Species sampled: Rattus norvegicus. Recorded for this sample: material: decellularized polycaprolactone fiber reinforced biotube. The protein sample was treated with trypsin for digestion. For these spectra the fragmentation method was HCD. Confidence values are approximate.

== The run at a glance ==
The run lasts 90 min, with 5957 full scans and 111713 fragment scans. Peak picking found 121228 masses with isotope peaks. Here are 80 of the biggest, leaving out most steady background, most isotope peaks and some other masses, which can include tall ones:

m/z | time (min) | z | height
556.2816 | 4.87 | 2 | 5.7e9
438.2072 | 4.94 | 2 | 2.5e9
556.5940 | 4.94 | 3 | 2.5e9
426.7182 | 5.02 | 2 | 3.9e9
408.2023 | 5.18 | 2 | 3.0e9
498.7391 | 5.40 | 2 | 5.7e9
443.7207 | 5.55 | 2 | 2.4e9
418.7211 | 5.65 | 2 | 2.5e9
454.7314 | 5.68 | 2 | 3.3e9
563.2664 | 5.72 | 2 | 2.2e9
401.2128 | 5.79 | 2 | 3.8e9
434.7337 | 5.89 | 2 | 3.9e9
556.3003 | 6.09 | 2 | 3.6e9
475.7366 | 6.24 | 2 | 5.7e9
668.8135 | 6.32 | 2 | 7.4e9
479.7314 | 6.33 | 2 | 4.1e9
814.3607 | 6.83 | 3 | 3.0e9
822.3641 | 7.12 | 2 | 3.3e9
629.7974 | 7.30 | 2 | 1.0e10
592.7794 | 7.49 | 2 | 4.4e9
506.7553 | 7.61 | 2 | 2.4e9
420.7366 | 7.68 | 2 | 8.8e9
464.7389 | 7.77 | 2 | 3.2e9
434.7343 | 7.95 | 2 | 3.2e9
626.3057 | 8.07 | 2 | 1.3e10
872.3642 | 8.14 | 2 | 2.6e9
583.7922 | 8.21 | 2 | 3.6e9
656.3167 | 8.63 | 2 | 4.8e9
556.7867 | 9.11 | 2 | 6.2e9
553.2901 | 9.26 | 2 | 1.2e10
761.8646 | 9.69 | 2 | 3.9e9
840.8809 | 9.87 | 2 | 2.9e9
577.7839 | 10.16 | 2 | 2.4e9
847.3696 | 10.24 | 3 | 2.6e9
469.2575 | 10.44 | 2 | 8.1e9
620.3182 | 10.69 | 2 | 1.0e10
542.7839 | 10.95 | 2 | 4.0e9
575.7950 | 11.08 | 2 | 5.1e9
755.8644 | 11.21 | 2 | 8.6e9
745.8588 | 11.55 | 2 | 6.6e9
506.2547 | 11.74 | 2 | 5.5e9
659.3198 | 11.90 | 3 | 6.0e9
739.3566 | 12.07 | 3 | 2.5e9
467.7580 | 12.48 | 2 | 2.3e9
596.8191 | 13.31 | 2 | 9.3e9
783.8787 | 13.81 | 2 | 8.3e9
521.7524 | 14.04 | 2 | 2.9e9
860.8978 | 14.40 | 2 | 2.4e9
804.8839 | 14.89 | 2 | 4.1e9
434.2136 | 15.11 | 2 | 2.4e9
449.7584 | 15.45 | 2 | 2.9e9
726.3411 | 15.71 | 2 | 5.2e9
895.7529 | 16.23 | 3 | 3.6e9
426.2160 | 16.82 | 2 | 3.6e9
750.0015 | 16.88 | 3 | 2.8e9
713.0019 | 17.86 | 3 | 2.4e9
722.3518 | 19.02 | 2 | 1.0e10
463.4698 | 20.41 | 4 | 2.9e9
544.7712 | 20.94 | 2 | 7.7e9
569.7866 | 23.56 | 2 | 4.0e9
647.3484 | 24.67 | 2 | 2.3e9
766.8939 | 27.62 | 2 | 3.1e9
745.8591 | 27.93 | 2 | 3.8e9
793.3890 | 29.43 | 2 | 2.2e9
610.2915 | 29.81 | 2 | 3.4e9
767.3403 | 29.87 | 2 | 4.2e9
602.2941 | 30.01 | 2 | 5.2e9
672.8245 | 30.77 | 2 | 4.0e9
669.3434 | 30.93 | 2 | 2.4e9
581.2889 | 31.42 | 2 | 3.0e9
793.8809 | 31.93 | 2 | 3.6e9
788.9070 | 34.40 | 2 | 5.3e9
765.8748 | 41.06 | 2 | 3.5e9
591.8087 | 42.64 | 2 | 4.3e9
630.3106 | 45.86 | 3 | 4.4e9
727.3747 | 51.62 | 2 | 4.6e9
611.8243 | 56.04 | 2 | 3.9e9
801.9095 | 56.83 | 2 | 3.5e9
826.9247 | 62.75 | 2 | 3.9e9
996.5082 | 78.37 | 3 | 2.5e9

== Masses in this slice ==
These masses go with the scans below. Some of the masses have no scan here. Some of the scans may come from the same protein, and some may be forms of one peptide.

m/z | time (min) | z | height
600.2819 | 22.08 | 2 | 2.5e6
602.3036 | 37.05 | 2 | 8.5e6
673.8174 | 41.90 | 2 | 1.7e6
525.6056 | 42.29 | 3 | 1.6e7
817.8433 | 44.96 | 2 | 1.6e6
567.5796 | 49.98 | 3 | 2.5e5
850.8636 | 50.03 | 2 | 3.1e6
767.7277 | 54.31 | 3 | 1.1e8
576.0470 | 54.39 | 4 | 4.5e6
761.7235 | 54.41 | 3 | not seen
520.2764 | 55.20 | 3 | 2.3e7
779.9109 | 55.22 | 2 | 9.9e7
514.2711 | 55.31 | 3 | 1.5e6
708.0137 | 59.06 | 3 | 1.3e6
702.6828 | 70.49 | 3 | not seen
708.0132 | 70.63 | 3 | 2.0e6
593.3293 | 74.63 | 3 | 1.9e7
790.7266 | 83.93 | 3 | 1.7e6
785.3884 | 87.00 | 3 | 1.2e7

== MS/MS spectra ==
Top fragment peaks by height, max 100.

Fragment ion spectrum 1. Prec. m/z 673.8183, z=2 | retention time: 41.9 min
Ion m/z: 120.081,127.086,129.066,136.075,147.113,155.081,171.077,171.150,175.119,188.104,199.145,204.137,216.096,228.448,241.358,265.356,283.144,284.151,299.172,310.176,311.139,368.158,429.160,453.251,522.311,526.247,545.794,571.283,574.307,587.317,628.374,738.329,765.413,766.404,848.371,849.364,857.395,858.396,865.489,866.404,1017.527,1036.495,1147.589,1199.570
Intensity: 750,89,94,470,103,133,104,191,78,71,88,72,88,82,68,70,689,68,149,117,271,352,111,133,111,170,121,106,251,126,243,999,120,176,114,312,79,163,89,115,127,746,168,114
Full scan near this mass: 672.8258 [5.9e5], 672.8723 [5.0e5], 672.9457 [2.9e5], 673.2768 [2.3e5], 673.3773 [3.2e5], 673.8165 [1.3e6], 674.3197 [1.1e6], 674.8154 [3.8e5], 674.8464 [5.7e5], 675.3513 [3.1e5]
Assignment: FYGLQPDSEYK
Assignment confidence: 0.99
Ion assignments: 120.081 immonium F, 136.075 immonium Y, 147.113 y(1)+, 283.144 a(2)+, 299.172 internal GLQ, 310.176 y(2)+, 311.139 b(2)+, 368.158 b(3)+, 429.160 internal PDSE, 526.247 y(4)+, 738.329 y(6)+, 848.371 y(7)-H2O+, 849.364 y(7)-NH3+, 866.404 y(7)+, 1036.495 y(9)+, 1199.570 y(10)+

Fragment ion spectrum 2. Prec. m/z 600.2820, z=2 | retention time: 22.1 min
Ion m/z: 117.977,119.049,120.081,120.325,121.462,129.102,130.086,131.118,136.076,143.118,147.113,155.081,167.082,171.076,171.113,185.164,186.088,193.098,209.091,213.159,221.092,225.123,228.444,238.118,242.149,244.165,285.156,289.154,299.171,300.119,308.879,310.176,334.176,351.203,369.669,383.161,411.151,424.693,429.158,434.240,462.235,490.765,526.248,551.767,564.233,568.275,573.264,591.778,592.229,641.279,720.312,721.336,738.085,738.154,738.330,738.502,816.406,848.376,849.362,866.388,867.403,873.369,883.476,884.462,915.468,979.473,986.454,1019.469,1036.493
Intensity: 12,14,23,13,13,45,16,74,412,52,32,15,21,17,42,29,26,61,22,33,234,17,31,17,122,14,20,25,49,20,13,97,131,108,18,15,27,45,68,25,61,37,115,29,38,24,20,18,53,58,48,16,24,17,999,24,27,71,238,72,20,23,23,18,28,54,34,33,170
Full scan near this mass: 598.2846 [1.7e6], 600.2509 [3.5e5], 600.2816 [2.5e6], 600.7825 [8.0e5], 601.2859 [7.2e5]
Compared with scan 1, the neutral mass is about 147.07 Da lighter. Recurring here: scan 1's y(1)+, y(2)+, y(4)+, y(6)+, y(7)+ and y(9)+. Shifted by that mass: scan 1's b(3)+ to 221.092 (b(2)+ here).
Assignment: YGLQPDSEYK
Assignment confidence: 0.99
Ion assignments: 129.102 y(1)-H2O+, 130.086 y(1)-NH3+, 136.076 immonium Y, 143.118 internal GL-CO, 147.113 y(1)+, 171.113 internal GL, 193.098 a(2)+, 221.092 b(2)+, 242.149 internal LQ, 299.171 internal GLQ, 300.119 internal PDS, 310.176 y(2)+, 334.176 b(3)+, 369.669 y(6)++, 424.693 y(7)-H2O++, 434.240 a(4)+, 462.235 b(4)+, 526.248 y(4)+, 592.229 internal PDSEY, 641.279 y(5)+, 738.330 y(6)+, 848.376 y(7)-H2O+, 849.362 y(7)-NH3+, 866.388 y(7)+, 873.369 b(8)-NH3+, 979.473 y(8)+, 1019.469 y(9)-NH3+, 1036.493 y(9)+

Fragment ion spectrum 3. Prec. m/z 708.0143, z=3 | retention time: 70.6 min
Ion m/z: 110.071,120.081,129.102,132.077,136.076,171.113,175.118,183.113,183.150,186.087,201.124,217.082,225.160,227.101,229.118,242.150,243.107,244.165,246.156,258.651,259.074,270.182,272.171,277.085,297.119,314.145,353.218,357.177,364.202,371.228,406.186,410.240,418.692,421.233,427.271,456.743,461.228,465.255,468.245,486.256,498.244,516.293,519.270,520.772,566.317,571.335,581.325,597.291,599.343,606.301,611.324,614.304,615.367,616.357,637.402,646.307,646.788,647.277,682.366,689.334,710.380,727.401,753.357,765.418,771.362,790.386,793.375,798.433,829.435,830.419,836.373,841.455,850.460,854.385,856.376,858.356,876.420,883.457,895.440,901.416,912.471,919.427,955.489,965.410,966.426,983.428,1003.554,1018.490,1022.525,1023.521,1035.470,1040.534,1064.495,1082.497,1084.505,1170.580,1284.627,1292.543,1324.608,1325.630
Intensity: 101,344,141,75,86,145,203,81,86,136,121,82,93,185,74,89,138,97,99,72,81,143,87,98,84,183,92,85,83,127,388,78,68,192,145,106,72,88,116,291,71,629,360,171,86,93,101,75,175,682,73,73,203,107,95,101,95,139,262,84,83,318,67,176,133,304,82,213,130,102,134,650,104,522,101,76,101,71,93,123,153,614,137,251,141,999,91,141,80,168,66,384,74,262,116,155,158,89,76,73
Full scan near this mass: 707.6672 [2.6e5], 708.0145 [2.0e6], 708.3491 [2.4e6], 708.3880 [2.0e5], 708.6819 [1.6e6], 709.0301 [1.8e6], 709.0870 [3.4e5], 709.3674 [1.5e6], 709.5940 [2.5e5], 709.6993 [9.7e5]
Assignment: LGVTDLQANQVEM[Oxidation]TSLC[Carbamidomethyl]AR
Assignment confidence: 0.99
Ion assignments: 171.113 b(2)+, 175.118 y(1)+, 183.113 internal VT-H2O, 186.087 internal AN, 201.124 internal VT, 217.082 internal TD, 229.118 internal DL, 242.150 internal LQ, 243.107 internal NQ, 246.156 y(2)+, 259.074 internal EM[Oxidation]-H2O, 270.182 b(3)+, 277.085 internal EM[Oxidation], 314.145 internal QAN, 353.218 b(4)-H2O+, 357.177 internal DLQ, 371.228 b(4)+, 406.186 y(3)+, 418.692 y(7)-H2O++, 468.245 b(5)-H2O+, 486.256 b(5)+, 519.270 y(4)+, 581.325 b(6)-H2O+, 599.343 b(6)+, 606.301 y(5)+, 689.334 y(6)-H2O+, 710.380 b(7)-NH3+, 727.401 b(7)+, 790.386 y(7)-CH4SO+, 798.433 b(8)+, 836.373 y(7)-H2O+, 854.385 y(7)+, 895.440 b(9)-NH3+, 912.471 b(9)+, 919.427 y(8)-CH4SO+, 965.410 y(8)-H2O+, 983.428 y(8)+, 1022.525 b(10)-H2O+, 1023.521 b(10)-NH3+, 1040.534 b(10)+, 1064.495 y(9)-H2O+, 1082.497 y(9)+, 1324.608 y(11)+

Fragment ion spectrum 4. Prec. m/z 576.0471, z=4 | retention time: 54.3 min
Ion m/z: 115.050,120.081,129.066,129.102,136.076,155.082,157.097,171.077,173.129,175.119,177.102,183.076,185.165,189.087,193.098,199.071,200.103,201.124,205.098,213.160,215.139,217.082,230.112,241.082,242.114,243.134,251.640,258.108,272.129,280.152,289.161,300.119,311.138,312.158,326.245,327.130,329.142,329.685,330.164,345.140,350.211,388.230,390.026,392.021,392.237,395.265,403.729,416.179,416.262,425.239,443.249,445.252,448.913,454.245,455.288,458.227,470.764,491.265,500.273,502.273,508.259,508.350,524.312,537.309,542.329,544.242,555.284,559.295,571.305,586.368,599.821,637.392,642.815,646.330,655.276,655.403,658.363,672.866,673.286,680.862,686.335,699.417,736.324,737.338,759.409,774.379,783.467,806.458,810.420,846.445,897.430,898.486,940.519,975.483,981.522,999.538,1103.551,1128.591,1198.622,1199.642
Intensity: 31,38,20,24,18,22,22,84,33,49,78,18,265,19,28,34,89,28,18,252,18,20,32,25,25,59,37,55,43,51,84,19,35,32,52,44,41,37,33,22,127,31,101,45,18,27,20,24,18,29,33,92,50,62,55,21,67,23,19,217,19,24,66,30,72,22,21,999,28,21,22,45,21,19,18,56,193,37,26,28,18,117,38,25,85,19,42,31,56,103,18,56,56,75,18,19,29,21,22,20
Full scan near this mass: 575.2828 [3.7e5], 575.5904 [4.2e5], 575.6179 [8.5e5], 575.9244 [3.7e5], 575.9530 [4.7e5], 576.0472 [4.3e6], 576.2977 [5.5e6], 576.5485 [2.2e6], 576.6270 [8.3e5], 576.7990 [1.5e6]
Assignment: IVLESLQDTQAQESTVGGGVNR
Assignment confidence: 0.99
Ion assignments: 115.050 internal GG, 129.102 internal VG-CO, 157.097 internal VG, 171.077 internal ST-H2O, 173.129 internal SL-CO, 175.119 y(1)+, 185.165 a(2)+, 189.087 internal ST, 199.071 internal ES-H2O, 200.103 internal QA, 201.124 internal SL, 213.160 b(2)+, 215.139 internal LE-CO, 217.082 internal ES, 230.112 internal TQ, 243.134 internal LE, 251.640 y(5)++, 258.108 internal QE, 280.152 y(6)++, 289.161 y(2)+, 312.158 internal LES-H2O, 326.245 b(3)+, 327.130 internal QDT-H2O, 329.685 y(7)++, 330.164 internal LES, 345.140 internal QDT, 388.230 y(3)+, 416.179 internal DTQA, 443.249 internal LESL, 445.252 y(4)+, 455.288 b(4)+, 458.227 internal ESLQ, 502.273 y(5)+, 524.312 b(5)-H2O+, 559.295 y(6)+, 637.392 b(6)-H2O+, 642.815 y(13)-H2O++, 655.403 b(6)+, 658.363 y(7)+, 759.409 y(8)+, 783.467 b(7)+, 846.445 y(9)+, 898.486 b(8)+, 975.483 y(10)+, 981.522 b(9)-H2O+, 999.538 b(9)+, 1103.551 y(11)+, 1198.622 b(11)+

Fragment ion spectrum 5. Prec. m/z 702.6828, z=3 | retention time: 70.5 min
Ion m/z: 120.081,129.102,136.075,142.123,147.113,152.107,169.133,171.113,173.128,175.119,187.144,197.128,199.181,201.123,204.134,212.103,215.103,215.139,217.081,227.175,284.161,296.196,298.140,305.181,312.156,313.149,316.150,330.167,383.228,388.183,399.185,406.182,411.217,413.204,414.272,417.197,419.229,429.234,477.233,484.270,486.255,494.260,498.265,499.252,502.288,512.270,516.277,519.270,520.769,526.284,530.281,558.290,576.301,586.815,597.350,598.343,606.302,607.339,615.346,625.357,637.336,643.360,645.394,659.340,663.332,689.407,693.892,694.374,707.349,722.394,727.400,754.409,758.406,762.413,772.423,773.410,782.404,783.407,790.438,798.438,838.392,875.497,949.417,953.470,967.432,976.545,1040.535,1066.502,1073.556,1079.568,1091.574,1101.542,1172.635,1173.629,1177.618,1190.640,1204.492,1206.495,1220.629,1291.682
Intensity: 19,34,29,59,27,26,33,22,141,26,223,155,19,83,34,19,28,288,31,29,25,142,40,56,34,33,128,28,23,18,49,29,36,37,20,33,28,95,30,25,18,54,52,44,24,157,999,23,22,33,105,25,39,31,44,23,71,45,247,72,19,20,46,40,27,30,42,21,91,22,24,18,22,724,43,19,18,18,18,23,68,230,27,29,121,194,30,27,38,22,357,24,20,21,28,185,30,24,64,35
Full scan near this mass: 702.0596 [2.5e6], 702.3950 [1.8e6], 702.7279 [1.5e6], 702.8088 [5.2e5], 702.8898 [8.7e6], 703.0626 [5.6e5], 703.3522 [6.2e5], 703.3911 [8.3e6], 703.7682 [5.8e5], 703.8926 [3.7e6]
Against scan 3, this peptide measures about 15.99 Da lighter. Recurring here: that scan's b(5)+, b(7)+, b(8)+, b(10)+, y(1)+, y(3)+, y(4)+ and y(5)+. Shifted by that mass: scan 3's y(7)+ to 838.392, y(8)+ to 967.432, y(9)+ to 1066.502.
Assignment: LGVTDLQANQVEMTSLC[Carbamidomethyl]AR
Assignment confidence: 0.90
Ion assignments: 171.113 b(2)+, 175.119 y(1)+, 406.182 y(3)+, 486.255 b(5)+, 519.270 y(4)+, 606.302 y(5)+, 707.349 y(6)+, 727.400 b(7)+, 798.438 b(8)+, 838.392 y(7)+, 949.417 y(8)-H2O+, 967.432 y(8)+, 1040.535 b(10)+, 1066.502 y(9)+

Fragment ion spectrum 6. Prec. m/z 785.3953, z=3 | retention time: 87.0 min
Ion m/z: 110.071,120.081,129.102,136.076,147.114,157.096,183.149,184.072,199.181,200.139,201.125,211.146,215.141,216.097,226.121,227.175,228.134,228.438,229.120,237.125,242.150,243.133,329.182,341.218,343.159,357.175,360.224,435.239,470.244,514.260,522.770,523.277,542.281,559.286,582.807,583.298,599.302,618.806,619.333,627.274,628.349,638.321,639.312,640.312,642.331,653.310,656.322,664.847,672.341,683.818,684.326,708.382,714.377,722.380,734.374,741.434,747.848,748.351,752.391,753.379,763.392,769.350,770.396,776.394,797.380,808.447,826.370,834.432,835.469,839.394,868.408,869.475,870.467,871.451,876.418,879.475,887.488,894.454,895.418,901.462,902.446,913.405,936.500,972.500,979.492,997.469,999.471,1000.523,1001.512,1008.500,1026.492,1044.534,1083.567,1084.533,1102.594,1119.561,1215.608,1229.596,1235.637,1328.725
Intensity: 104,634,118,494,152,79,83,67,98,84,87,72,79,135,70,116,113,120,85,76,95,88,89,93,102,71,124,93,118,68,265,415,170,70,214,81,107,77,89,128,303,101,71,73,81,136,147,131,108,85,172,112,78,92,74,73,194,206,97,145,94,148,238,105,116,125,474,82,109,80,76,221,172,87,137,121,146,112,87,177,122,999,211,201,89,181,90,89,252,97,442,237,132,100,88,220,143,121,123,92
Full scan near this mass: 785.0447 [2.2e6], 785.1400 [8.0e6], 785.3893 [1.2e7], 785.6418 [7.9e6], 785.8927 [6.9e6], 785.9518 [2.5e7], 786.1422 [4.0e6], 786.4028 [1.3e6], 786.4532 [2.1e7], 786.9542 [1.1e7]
Assignment: VGADVNTIVMTNLLSGMDYNVK
Assignment confidence: 0.99
Ion assignments: 129.102 a(2)+, 136.076 immonium Y, 147.114 y(1)+, 157.096 b(2)+, 200.139 a(3)+, 228.134 b(3)+, 329.182 internal NTI, 341.218 internal NLL, 343.159 b(4)+, 360.224 y(3)+, 523.277 y(4)+, 618.806 y(11)-NH3++, 638.321 y(5)+, 639.312 b(7)-H2O+, 752.391 b(8)-H2O+, 753.379 b(8)-NH3+, 769.350 y(6)+, 770.396 b(8)+, 826.370 y(7)+, 869.475 b(9)+, 913.405 y(8)+, 1000.523 b(10)+, 1008.500 y(9)-H2O+, 1026.492 y(9)+, 1083.567 b(11)-H2O+, 1084.533 b(11)-NH3+, 1119.561 y(21)-NH3++, 1215.608 b(12)+

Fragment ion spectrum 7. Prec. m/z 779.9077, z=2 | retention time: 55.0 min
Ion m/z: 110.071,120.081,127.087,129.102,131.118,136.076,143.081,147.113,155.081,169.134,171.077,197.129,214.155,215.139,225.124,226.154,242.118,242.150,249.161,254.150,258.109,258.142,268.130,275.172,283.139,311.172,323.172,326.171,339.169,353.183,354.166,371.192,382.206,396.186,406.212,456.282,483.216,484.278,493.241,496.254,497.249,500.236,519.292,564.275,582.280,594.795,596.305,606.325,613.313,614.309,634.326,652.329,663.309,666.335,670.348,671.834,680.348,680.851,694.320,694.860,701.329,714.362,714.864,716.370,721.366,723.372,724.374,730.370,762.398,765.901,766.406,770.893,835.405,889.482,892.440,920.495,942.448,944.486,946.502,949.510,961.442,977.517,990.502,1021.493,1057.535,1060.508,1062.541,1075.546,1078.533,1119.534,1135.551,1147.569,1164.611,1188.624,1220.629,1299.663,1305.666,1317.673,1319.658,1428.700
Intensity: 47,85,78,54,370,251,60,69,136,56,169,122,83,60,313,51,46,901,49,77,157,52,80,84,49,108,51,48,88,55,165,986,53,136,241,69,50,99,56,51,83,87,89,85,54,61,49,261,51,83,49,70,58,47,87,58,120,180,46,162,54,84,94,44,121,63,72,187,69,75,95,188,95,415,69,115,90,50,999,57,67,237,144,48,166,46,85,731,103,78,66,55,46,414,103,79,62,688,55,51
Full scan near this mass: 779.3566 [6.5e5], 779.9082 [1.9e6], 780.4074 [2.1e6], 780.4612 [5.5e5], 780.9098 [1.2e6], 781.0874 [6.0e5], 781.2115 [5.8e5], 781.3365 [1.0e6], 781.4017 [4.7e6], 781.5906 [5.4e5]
Assignment: LQEIEGPSVSIMQK
Assignment confidence: 0.99
Ion assignments: 127.087 internal GP-CO, 129.102 y(1)-H2O+, 147.113 y(1)+, 155.081 internal GP, 214.155 a(2)+, 225.124 b(2)-NH3+, 242.150 b(2)+, 258.109 internal QE, 258.142 y(2)-NH3+, 275.172 y(2)+, 353.183 b(3)-H2O+, 354.166 b(3)-NH3+, 371.192 b(3)+, 406.212 y(3)+, 456.282 a(4)+, 484.278 b(4)+, 500.236 internal QEIE, 519.292 y(4)+, 606.325 y(5)+, 613.313 b(5)+, 652.329 b(6)-H2O+, 714.362 y(13)-H2O++, 714.864 y(13)-H2O++ isotope, 723.372 y(13)++, 889.482 y(8)+, 946.502 y(9)+, 1057.535 y(10)-H2O+, 1075.546 y(10)+, 1188.624 y(11)+, 1299.663 y(12)-H2O+, 1317.673 y(12)+, 1428.700 y(13)-NH3+

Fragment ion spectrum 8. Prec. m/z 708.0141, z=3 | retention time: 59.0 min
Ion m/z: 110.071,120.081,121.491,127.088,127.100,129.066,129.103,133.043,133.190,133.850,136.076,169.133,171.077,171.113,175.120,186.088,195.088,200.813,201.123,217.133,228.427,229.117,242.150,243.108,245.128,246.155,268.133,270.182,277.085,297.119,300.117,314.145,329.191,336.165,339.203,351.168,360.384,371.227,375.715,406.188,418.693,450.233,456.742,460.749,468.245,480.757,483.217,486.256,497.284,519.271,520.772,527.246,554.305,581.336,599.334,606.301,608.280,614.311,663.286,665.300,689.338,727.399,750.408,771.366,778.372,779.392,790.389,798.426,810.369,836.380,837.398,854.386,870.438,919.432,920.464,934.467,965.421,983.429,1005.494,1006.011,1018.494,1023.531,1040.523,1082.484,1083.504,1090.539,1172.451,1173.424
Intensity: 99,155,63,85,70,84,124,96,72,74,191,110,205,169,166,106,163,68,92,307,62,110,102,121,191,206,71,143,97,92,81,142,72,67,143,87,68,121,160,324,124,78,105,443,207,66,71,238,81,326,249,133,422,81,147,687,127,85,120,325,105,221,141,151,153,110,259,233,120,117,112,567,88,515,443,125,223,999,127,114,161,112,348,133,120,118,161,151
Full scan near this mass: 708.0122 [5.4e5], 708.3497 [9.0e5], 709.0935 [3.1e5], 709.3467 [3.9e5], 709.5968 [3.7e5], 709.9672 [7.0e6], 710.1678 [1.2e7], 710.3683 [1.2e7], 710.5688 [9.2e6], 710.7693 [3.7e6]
Same precursor as scan 3, but 12 min earlier. Shared peaks include scan 3's y(1)+, y(2)+, y(3)+, y(4)+, y(5)+, y(7)+, y(8)+ and y(9)+.
Assignment: LGVTDLQANQVEM[Oxidation]TSLC[Carbamidomethyl]AR
Assignment confidence: 0.99
Ion assignments: 133.043 immonium C(cam), 171.113 b(2)+, 175.120 y(1)+, 186.088 internal AN, 201.123 internal VT, 229.117 internal DL, 242.150 internal LQ, 243.108 internal NQ, 246.155 y(2)+, 270.182 b(3)+, 277.085 internal EM[Oxidation], 314.145 internal QAN, 371.227 b(4)+, 406.188 y(3)+, 418.693 y(7)-H2O++, 468.245 b(5)-H2O+, 483.217 y(8)-H2O++, 486.256 b(5)+, 519.271 y(4)+, 581.336 b(6)-H2O+, 599.334 b(6)+, 606.301 y(5)+, 689.338 y(6)-H2O+, 727.399 b(7)+, 790.389 y(7)-CH4SO+, 798.426 b(8)+, 810.369 y(14)-NH3++, 836.380 y(7)-H2O+, 854.386 y(7)+, 919.432 y(8)-CH4SO+, 965.421 y(8)-H2O+, 983.429 y(8)+, 1018.494 y(9)-CH4SO+, 1040.523 b(10)+, 1082.484 y(9)+

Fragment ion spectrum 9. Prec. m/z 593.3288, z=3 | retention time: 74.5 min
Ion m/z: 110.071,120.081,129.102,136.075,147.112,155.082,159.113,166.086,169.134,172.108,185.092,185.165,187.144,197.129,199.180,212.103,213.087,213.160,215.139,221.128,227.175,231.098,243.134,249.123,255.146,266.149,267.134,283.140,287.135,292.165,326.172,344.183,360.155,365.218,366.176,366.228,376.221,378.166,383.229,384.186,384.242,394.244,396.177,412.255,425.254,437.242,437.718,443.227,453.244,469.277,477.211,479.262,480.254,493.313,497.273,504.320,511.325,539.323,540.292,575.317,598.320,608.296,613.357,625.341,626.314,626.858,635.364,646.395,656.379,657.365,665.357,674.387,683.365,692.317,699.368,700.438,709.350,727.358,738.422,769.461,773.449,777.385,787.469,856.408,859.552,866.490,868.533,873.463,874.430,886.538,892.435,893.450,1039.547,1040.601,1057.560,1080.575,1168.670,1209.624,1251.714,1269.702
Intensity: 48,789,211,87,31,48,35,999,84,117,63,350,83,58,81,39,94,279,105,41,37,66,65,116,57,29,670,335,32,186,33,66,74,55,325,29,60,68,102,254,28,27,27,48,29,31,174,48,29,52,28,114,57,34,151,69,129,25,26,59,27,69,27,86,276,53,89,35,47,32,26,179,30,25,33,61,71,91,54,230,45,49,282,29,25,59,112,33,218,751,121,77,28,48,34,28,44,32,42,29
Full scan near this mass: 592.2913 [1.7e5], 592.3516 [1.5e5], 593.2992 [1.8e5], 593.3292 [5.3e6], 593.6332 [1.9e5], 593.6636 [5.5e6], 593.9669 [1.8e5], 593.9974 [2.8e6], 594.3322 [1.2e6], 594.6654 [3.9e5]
Assignment: IVYKPVSVPGQTLETF
Assignment confidence: 0.99
Ion assignments: 120.081 immonium F, 136.075 immonium Y, 155.082 internal PG, 166.086 y(1)+, 169.134 internal PV-CO, 185.165 a(2)+, 187.144 internal TL-CO, 197.129 internal PV, 213.087 internal ET-H2O, 213.160 b(2)+, 215.139 internal TL, 231.098 internal ET, 243.134 internal LE, 249.123 y(2)-H2O+, 267.134 y(2)+, 283.140 internal PGQ, 287.135 internal GQT, 292.165 internal YK, 326.172 internal TLE-H2O, 344.183 internal TLE, 376.221 b(3)+, 378.166 y(3)-H2O+, 383.229 internal PVSV, 384.186 internal PGQT, 394.244 b(7)++, 396.177 y(3)+, 412.255 internal KPVS, 497.273 internal PGQTL, 504.320 b(4)+, 626.314 internal PGQTLE, 626.858 b(12)-NH3++, 635.364 b(12)++, 700.438 b(6)+, 769.461 b(7)-H2O+, 777.385 y(7)-H2O+, 787.469 b(7)+, 868.533 b(8)-H2O+, 874.430 y(8)-H2O+, 886.538 b(8)+, 892.435 y(8)+, 1040.601 b(10)+, 1168.670 b(11)+, 1251.714 b(12)-H2O+

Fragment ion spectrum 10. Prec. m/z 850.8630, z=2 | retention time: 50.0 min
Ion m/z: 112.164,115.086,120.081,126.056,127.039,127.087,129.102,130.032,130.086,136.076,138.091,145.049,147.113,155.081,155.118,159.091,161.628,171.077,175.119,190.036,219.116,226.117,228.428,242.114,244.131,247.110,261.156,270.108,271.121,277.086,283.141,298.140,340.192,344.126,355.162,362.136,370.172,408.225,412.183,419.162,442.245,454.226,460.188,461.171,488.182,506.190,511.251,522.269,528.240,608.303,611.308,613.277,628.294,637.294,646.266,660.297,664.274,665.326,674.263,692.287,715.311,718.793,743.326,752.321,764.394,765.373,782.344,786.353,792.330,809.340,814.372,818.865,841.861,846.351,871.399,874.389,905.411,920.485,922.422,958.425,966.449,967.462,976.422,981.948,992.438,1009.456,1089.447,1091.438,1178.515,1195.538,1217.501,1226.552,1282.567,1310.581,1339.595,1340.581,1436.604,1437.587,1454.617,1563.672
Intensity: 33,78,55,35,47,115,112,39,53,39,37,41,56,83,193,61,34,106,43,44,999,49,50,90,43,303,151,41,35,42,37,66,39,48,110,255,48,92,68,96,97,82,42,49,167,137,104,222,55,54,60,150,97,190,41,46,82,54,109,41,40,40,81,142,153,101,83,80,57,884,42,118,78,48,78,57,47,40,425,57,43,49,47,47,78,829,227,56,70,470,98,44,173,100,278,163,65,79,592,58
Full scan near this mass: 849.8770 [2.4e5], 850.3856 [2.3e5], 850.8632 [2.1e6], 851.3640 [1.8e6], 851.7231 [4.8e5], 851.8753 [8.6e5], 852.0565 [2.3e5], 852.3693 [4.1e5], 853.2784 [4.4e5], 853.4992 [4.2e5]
Assignment: M[Oxidation]VDGSWSIGDDNFNK
Assignment confidence: 0.99
Ion assignments: 120.081 immonium F, 129.102 y(1)-H2O+, 130.086 y(1)-NH3+, 147.113 y(1)+, 159.091 immonium W, 219.116 a(2)+, 244.131 y(2)-NH3+, 247.110 b(2)+, 261.156 y(2)+, 298.140 b(3)-CH4SO+, 344.126 b(3)-H2O+, 355.162 b(4)-CH4SO+, 362.136 b(3)+, 408.225 y(3)+, 419.162 b(4)+, 488.182 b(5)-H2O+, 506.190 b(5)+, 522.269 y(4)+, 637.294 y(5)+, 674.263 b(6)-H2O+, 752.321 y(6)+, 809.340 y(7)+, 818.865 p-CH4SO++, 841.861 p-H2O++, 874.389 b(8)-H2O+, 905.411 y(8)-NH3+, 922.422 y(8)+, 992.438 y(9)-NH3+, 1009.456 y(9)+, 1178.515 y(10)-NH3+, 1195.538 y(10)+, 1282.567 y(11)+, 1339.595 y(12)+, 1436.604 y(13)-H2O+, 1437.587 y(13)-NH3+, 1454.617 y(13)+

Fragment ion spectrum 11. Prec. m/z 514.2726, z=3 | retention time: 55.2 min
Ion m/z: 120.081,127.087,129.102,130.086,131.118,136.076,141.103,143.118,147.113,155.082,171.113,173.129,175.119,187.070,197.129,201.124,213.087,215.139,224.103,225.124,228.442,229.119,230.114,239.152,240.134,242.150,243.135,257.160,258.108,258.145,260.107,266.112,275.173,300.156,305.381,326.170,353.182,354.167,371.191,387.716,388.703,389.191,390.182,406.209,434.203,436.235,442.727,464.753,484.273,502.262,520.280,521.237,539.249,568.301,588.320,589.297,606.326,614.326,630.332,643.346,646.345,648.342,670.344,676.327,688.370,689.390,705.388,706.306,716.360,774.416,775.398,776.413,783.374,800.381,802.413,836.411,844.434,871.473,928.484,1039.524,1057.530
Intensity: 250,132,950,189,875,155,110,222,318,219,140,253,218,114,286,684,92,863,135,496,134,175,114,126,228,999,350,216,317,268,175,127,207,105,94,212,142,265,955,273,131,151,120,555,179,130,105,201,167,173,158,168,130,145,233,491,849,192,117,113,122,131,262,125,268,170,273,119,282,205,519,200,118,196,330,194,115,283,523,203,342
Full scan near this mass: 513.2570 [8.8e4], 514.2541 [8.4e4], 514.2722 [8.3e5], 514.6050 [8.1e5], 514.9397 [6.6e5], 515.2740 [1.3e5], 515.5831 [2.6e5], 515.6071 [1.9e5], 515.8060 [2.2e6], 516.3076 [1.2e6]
Compared with scan 7, this peptide measures about 18.00 Da lighter. Shared peaks include scan 7's b(2)+, b(3)+, b(4)+, y(1)+, y(2)+, y(3)+ and y(5)+. Shifted by that mass: that scan's y(8)+ to 871.473, y(9)+ to 928.484, y(10)+ to 1057.530.
Assignment: LQEIEGPS[Dehydrated]VSIMQK
Assignment confidence: 0.90
Ion assignments: 127.087 internal GP-CO, 129.102 y(1)-H2O+, 130.086 y(1)-NH3+, 147.113 y(1)+, 155.082 internal GP, 173.129 internal SI-CO, 187.070 internal EG, 201.124 internal SI, 215.139 internal EI-CO, 224.103 internal GPS[Dehydrated], 225.124 b(2)-NH3+, 230.114 internal QE-CO, 242.150 b(2)+, 243.135 internal EI, 257.160 y(2)-H2O+, 258.108 internal QE, 258.145 y(2)-NH3+, 260.107 internal MQ, 275.173 y(2)+, 300.156 internal IEG, 353.182 b(3)-H2O+, 354.167 b(3)-NH3+, 371.191 b(3)+, 387.716 y(7)++, 389.191 y(3)-NH3+, 406.209 y(3)+, 436.235 y(8)++, 464.753 y(9)++, 484.273 b(4)+, 502.262 y(4)-NH3+, 588.320 y(5)-H2O+, 589.297 y(5)-NH3+, 606.326 y(5)+, 670.344 b(6)+, 688.370 y(6)-NH3+, 705.388 y(6)+, 774.416 y(7)+, 836.411 b(8)+, 871.473 y(8)+, 928.484 y(9)+, 1039.524 y(10)-H2O+, 1057.530 y(10)+

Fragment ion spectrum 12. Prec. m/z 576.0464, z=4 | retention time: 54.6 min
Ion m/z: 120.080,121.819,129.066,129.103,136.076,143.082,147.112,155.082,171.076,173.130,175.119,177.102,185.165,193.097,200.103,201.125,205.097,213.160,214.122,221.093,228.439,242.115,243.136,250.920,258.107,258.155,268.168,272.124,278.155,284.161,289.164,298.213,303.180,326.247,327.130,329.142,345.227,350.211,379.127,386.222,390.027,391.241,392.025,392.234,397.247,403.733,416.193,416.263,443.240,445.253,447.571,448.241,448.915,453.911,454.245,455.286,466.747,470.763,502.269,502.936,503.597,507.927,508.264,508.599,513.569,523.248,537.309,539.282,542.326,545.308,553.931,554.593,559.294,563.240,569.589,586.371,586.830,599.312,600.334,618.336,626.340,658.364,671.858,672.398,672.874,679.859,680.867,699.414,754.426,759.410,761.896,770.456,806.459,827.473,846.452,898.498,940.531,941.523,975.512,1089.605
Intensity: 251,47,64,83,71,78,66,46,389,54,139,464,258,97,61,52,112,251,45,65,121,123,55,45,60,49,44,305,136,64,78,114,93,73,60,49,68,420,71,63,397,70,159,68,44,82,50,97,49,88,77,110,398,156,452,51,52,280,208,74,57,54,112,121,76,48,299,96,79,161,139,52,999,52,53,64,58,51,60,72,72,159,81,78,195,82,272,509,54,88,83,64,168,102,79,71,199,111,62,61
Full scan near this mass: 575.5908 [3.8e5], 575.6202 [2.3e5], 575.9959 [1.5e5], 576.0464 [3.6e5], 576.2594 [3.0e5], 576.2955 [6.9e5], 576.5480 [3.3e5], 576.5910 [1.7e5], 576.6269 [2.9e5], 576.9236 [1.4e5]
The same precursor as scan 4 and at about the same time. Shared peaks include scan 4's y(1)+, y(2)+, y(4)+, y(5)+, y(6)+, y(7)+, y(8)+ and y(9)+.
Assignment: IVLESLQDTQAQESTVGGGVNR
Assignment confidence: 0.99
Ion assignments: 175.119 y(1)+, 185.165 a(2)+, 213.160 b(2)+, 289.164 y(2)+, 326.247 b(3)+, 445.253 y(4)+, 455.286 b(4)+, 502.269 y(5)+, 542.326 b(5)+, 559.294 y(6)+, 658.364 y(7)+, 759.410 y(8)+, 846.452 y(9)+, 898.498 b(8)+

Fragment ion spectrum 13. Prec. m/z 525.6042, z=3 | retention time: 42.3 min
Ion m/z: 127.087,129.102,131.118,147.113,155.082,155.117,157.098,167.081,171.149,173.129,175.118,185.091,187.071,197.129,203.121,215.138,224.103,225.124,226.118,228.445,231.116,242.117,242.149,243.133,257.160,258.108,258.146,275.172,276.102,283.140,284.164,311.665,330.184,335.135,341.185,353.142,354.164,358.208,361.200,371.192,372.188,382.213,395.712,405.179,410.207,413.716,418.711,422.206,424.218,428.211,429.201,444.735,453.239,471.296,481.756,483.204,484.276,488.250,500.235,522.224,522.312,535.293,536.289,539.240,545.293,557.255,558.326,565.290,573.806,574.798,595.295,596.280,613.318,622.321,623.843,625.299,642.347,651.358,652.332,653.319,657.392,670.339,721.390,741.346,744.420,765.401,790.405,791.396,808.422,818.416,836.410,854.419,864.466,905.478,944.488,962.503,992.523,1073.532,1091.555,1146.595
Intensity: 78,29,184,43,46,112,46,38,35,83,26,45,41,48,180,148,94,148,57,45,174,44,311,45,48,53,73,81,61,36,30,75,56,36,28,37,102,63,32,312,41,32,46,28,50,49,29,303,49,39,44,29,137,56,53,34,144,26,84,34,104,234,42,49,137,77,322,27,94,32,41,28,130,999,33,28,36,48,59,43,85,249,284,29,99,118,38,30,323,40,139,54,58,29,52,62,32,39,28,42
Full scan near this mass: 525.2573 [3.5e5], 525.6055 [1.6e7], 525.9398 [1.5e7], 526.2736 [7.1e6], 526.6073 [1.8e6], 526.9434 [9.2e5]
Compared with scan 7, this peptide measures about 15.99 Da heavier. The peaks in common include scan 7's b(2)+, b(3)+, b(4)+, b(5)+, y(1)+ and y(2)+. Moved by the same mass: that scan's y(3)+ to 422.206, y(4)+ to 535.293, y(5)+ to 622.321, y(8)+ to 905.478, y(9)+ to 962.503.
Assignment: LQEIEGPSVSIM[Oxidation]QK
Assignment confidence: 0.90
Ion assignments: 127.087 internal GP-CO, 129.102 y(1)-H2O+, 147.113 y(1)+, 155.082 internal GP, 157.098 internal PS-CO, 167.081 internal PS-H2O, 185.091 internal PS, 187.071 internal EG, 215.138 internal EI-CO, 225.124 b(2)-NH3+, 242.149 b(2)+, 243.133 internal EI, 257.160 y(2)-H2O+, 258.108 internal QE, 258.146 y(2)-NH3+, 275.172 y(2)+, 276.102 internal M[Oxidation]Q, 311.665 y(5)++, 354.164 b(3)-NH3+, 358.208 y(3)-CH4SO+, 361.200 y(6)++, 371.192 b(3)+, 395.712 y(7)-H2O++, 405.179 y(3)-NH3+, 422.206 y(3)+, 429.201 internal EIEG, 453.239 y(8)++, 471.296 y(4)-CH4SO+, 481.756 y(9)++, 484.276 b(4)+, 500.235 internal QEIE, 535.293 y(4)+, 558.326 y(5)-CH4SO+, 613.318 b(5)+, 622.321 y(5)+, 642.347 a(6)+, 652.332 b(6)-H2O+, 653.319 b(6)-NH3+, 657.392 y(6)-CH4SO+, 670.339 b(6)+, 721.390 y(6)+, 744.420 y(7)-CH4SO+, 790.405 y(7)-H2O+, 791.396 y(7)-NH3+, 808.422 y(7)+, 836.410 b(8)-H2O+, 854.419 b(8)+, 905.478 y(8)+, 944.488 y(9)-H2O+, 962.503 y(9)+, 1073.532 y(10)-H2O+

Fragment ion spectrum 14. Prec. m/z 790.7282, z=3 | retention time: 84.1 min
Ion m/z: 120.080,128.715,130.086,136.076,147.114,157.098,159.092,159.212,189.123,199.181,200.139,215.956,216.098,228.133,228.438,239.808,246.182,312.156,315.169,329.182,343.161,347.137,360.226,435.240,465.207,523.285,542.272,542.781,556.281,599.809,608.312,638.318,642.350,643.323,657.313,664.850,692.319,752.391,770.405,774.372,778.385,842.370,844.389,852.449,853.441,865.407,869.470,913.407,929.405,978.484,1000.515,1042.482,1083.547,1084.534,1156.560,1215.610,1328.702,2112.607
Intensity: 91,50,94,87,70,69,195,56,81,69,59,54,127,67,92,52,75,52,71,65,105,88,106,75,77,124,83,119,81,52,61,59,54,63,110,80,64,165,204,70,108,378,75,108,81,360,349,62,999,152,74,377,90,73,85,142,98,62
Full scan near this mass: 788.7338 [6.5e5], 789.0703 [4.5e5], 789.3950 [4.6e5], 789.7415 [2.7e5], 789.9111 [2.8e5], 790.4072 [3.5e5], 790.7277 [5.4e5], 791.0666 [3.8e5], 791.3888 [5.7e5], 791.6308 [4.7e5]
Compared with scan 6, this peptide measures about 16.00 Da heavier. Recurring here: scan 6's b(8)+, b(9)+, b(10)+, b(12)+, y(1)+, y(3)+, y(4)+ and y(5)+. Shifted by that mass: that scan's y(7)+ to 842.370, y(8)+ to 929.405, y(9)+ to 1042.482.
Assignment: VGADVNTIVMTNLLSGM[Oxidation]DYNVK
Assignment confidence: 0.99
Ion assignments: 130.086 y(1)-NH3+, 136.076 immonium Y, 147.114 y(1)+, 157.098 b(2)+, 200.139 a(3)+, 216.098 internal NT, 228.133 b(3)+, 246.182 y(2)+, 315.169 a(4)+, 329.182 internal NTI, 343.161 b(4)+, 347.137 internal MTN, 360.226 y(3)+, 465.207 y(8)++, 523.285 y(4)+, 556.281 b(6)+, 638.318 y(5)+, 657.313 b(7)+, 752.391 b(8)-H2O+, 770.405 b(8)+, 842.370 y(7)+, 852.449 b(9)-NH3+, 865.407 y(8)-CH4SO+, 869.470 b(9)+, 929.405 y(8)+, 978.484 y(9)-CH4SO+, 1000.515 b(10)+, 1042.482 y(9)+, 1083.547 b(11)-H2O+, 1084.534 b(11)-NH3+, 1215.610 b(12)+, 1328.702 b(13)+

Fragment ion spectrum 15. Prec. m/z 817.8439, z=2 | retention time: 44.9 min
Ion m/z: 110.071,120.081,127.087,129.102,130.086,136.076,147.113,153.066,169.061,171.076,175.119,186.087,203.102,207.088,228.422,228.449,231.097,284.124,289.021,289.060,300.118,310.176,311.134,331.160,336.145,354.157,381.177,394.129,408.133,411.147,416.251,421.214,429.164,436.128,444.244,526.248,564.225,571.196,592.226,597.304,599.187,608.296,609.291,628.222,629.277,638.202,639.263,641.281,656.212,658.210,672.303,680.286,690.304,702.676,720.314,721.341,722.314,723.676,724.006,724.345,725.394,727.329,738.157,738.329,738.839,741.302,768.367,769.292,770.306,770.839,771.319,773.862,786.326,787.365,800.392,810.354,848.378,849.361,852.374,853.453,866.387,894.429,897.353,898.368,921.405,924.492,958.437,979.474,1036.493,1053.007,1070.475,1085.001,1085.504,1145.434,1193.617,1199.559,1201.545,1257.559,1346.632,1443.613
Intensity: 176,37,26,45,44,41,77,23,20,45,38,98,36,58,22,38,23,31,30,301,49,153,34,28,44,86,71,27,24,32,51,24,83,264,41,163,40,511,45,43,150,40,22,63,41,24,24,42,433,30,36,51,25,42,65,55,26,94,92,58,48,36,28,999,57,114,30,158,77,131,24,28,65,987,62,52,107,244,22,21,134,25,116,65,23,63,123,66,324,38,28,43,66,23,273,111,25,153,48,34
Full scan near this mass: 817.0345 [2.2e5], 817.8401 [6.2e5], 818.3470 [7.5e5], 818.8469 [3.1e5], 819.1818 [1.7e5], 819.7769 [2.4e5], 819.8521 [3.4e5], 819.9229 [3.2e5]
Compared with scan 1, the neutral mass is about 288.05 Da heavier. Recurring here: that scan's y(1)+, y(2)+, y(4)+, y(6)+, y(7)+, y(9)+ and y(10)+. Moved by the same mass: that scan's b(2)+ to 599.187 (b(4)+ here), b(3)+ to 656.212 (b(5)+ here).
Assignment: HC[Trioxidation]FYGLQPDSEYK
Assignment confidence: 0.90
Ion assignments: 110.071 immonium H, 120.081 immonium F, 129.102 y(1)-H2O+, 130.086 y(1)-NH3+, 136.076 immonium Y, 147.113 y(1)+, 289.060 b(2)+, 300.118 internal PDS, 310.176 y(2)+, 408.133 a(3)+, 429.164 internal PDSE, 436.128 b(3)+, 526.248 y(4)+, 571.196 a(4)+, 592.226 internal PDSEY, 599.187 b(4)+, 638.202 b(5)-H2O+, 641.281 y(5)+, 656.212 b(5)+, 720.314 y(6)-H2O+, 738.329 y(6)+, 741.302 a(6)+, 769.292 b(6)+, 848.378 y(7)-H2O+, 849.361 y(7)-NH3+, 866.387 y(7)+, 897.353 b(7)+, 979.474 y(8)+, 1036.493 y(9)+, 1199.559 y(10)+, 1346.632 y(11)+

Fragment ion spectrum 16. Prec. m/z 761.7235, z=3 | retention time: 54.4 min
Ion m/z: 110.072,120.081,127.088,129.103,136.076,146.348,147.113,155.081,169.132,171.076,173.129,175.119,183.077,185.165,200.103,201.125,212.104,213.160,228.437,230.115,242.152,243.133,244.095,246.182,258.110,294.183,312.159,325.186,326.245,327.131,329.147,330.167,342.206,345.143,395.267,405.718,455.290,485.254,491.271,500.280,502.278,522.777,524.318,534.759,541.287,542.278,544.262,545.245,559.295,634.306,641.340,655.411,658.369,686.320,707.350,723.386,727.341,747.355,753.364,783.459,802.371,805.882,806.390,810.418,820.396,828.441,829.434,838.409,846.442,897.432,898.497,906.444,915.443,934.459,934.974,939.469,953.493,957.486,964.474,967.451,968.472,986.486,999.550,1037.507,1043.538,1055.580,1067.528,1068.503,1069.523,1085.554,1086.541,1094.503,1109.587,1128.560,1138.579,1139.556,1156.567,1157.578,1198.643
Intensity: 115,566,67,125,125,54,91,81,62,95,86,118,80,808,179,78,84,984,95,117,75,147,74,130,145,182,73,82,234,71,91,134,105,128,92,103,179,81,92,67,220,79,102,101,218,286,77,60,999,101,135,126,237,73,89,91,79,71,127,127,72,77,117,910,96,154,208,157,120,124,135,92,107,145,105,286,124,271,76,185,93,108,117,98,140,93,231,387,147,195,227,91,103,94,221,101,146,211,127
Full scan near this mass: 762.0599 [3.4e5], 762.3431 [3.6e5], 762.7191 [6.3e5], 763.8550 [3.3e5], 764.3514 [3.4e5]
Assignment: IVLESLQDTQAQEST[Dehydrated]VGGGVNR
Assignment confidence: 0.45
Competing matches: IVLESLQDTQAQES[Dehydrated]TVGGGVNR, probability 0.25; IVLESLQDTQAQE[Dehydrated]STVGGGVNR, probability 0.20
The site of the modification is ambiguous.
Ion assignments (first sequence): 173.129 internal SL-CO, 175.119 y(1)+, 185.165 a(2)+, 200.103 internal QA, 201.125 internal SL, 212.104 internal TQ-H2O, 213.160 b(2)+, 230.115 internal TQ, 242.152 internal LQ, 243.133 y(5)-NH3++, 244.095 internal QD, 258.110 internal QE, 312.159 internal LES-H2O, 326.245 b(3)+, 327.131 internal QDT-H2O, 329.147 internal AQE, 330.167 internal LES, 342.206 internal VLE, 345.143 internal QDT, 405.718 y(9)-H2O++, 455.290 b(4)+, 485.254 y(5)-NH3+, 502.278 y(5)+, 524.318 b(5)-H2O+, 534.759 y(11)-NH3++, 542.278 y(6)-NH3+, 559.295 y(6)+, 634.306 y(13)-NH3++, 641.340 y(7)-NH3+, 655.411 b(6)+, 658.369 y(7)+, 723.386 y(8)-H2O+, 783.459 b(7)+, 805.882 y(16)-H2O++, 806.390 y(16)-NH3++, 810.418 y(9)-H2O+, 828.441 y(9)+, 898.497 b(8)+, 906.444 y(18)-NH3++, 939.469 y(10)-H2O+, 957.486 y(10)+, 999.550 b(9)+, 1067.528 y(11)-H2O+, 1068.503 y(11)-NH3+, 1085.554 y(11)+, 1109.587 b(10)-H2O+, 1138.579 y(12)-H2O+, 1139.556 y(12)-NH3+, 1156.567 y(12)+, 1198.643 b(11)+

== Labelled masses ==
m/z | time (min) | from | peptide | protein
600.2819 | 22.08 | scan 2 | YGLQPDSEYK | Col14a1
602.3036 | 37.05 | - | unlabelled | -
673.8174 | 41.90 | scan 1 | FYGLQPDSEYK | Col14a1
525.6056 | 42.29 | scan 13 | LQEIEGPSVSIM[Oxidation]QK | Col14a1
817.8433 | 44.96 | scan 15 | HC[Trioxidation]FYGLQPDSEYK | Col14a1
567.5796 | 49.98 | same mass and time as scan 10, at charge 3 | M[Oxidation]VDGSWSIGDDNFNK | Col14a1
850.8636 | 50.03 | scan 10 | M[Oxidation]VDGSWSIGDDNFNK | Col14a1
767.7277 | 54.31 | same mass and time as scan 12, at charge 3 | IVLESLQDTQAQESTVGGGVNR | Col14a1
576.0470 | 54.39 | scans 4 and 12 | IVLESLQDTQAQESTVGGGVNR | Col14a1
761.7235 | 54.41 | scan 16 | IVLESLQDTQAQEST[Dehydrated]VGGGVNR (site uncertain) | Col14a1
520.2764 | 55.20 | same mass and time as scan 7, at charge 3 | LQEIEGPSVSIMQK | Col14a1
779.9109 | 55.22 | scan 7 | LQEIEGPSVSIMQK | Col14a1
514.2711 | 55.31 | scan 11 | LQEIEGPS[Dehydrated]VSIMQK | Col14a1
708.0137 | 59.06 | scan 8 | LGVTDLQANQVEM[Oxidation]TSLC[Carbamidomethyl]AR | Col14a1
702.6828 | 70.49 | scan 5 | LGVTDLQANQVEMTSLC[Carbamidomethyl]AR | Col14a1
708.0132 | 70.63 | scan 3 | LGVTDLQANQVEM[Oxidation]TSLC[Carbamidomethyl]AR | Col14a1
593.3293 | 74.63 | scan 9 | IVYKPVSVPGQTLETF | Col14a1
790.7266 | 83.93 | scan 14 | VGADVNTIVMTNLLSGM[Oxidation]DYNVK | Col14a1
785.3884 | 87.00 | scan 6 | VGADVNTIVMTNLLSGMDYNVK | Col14a1

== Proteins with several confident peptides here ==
- Scans 1, 2, 3, 4, 5, 6, 7, 8, 9, 10, 11, 12, 13, 14, 15 and 16: 9 peptides of Collagen alpha-1(XIV) chain (Col14a1, A6HRH1). These scans cover residues 859-896, 918-936, 948-982, 989-1002 and 1034-1048 of its 1794 residues.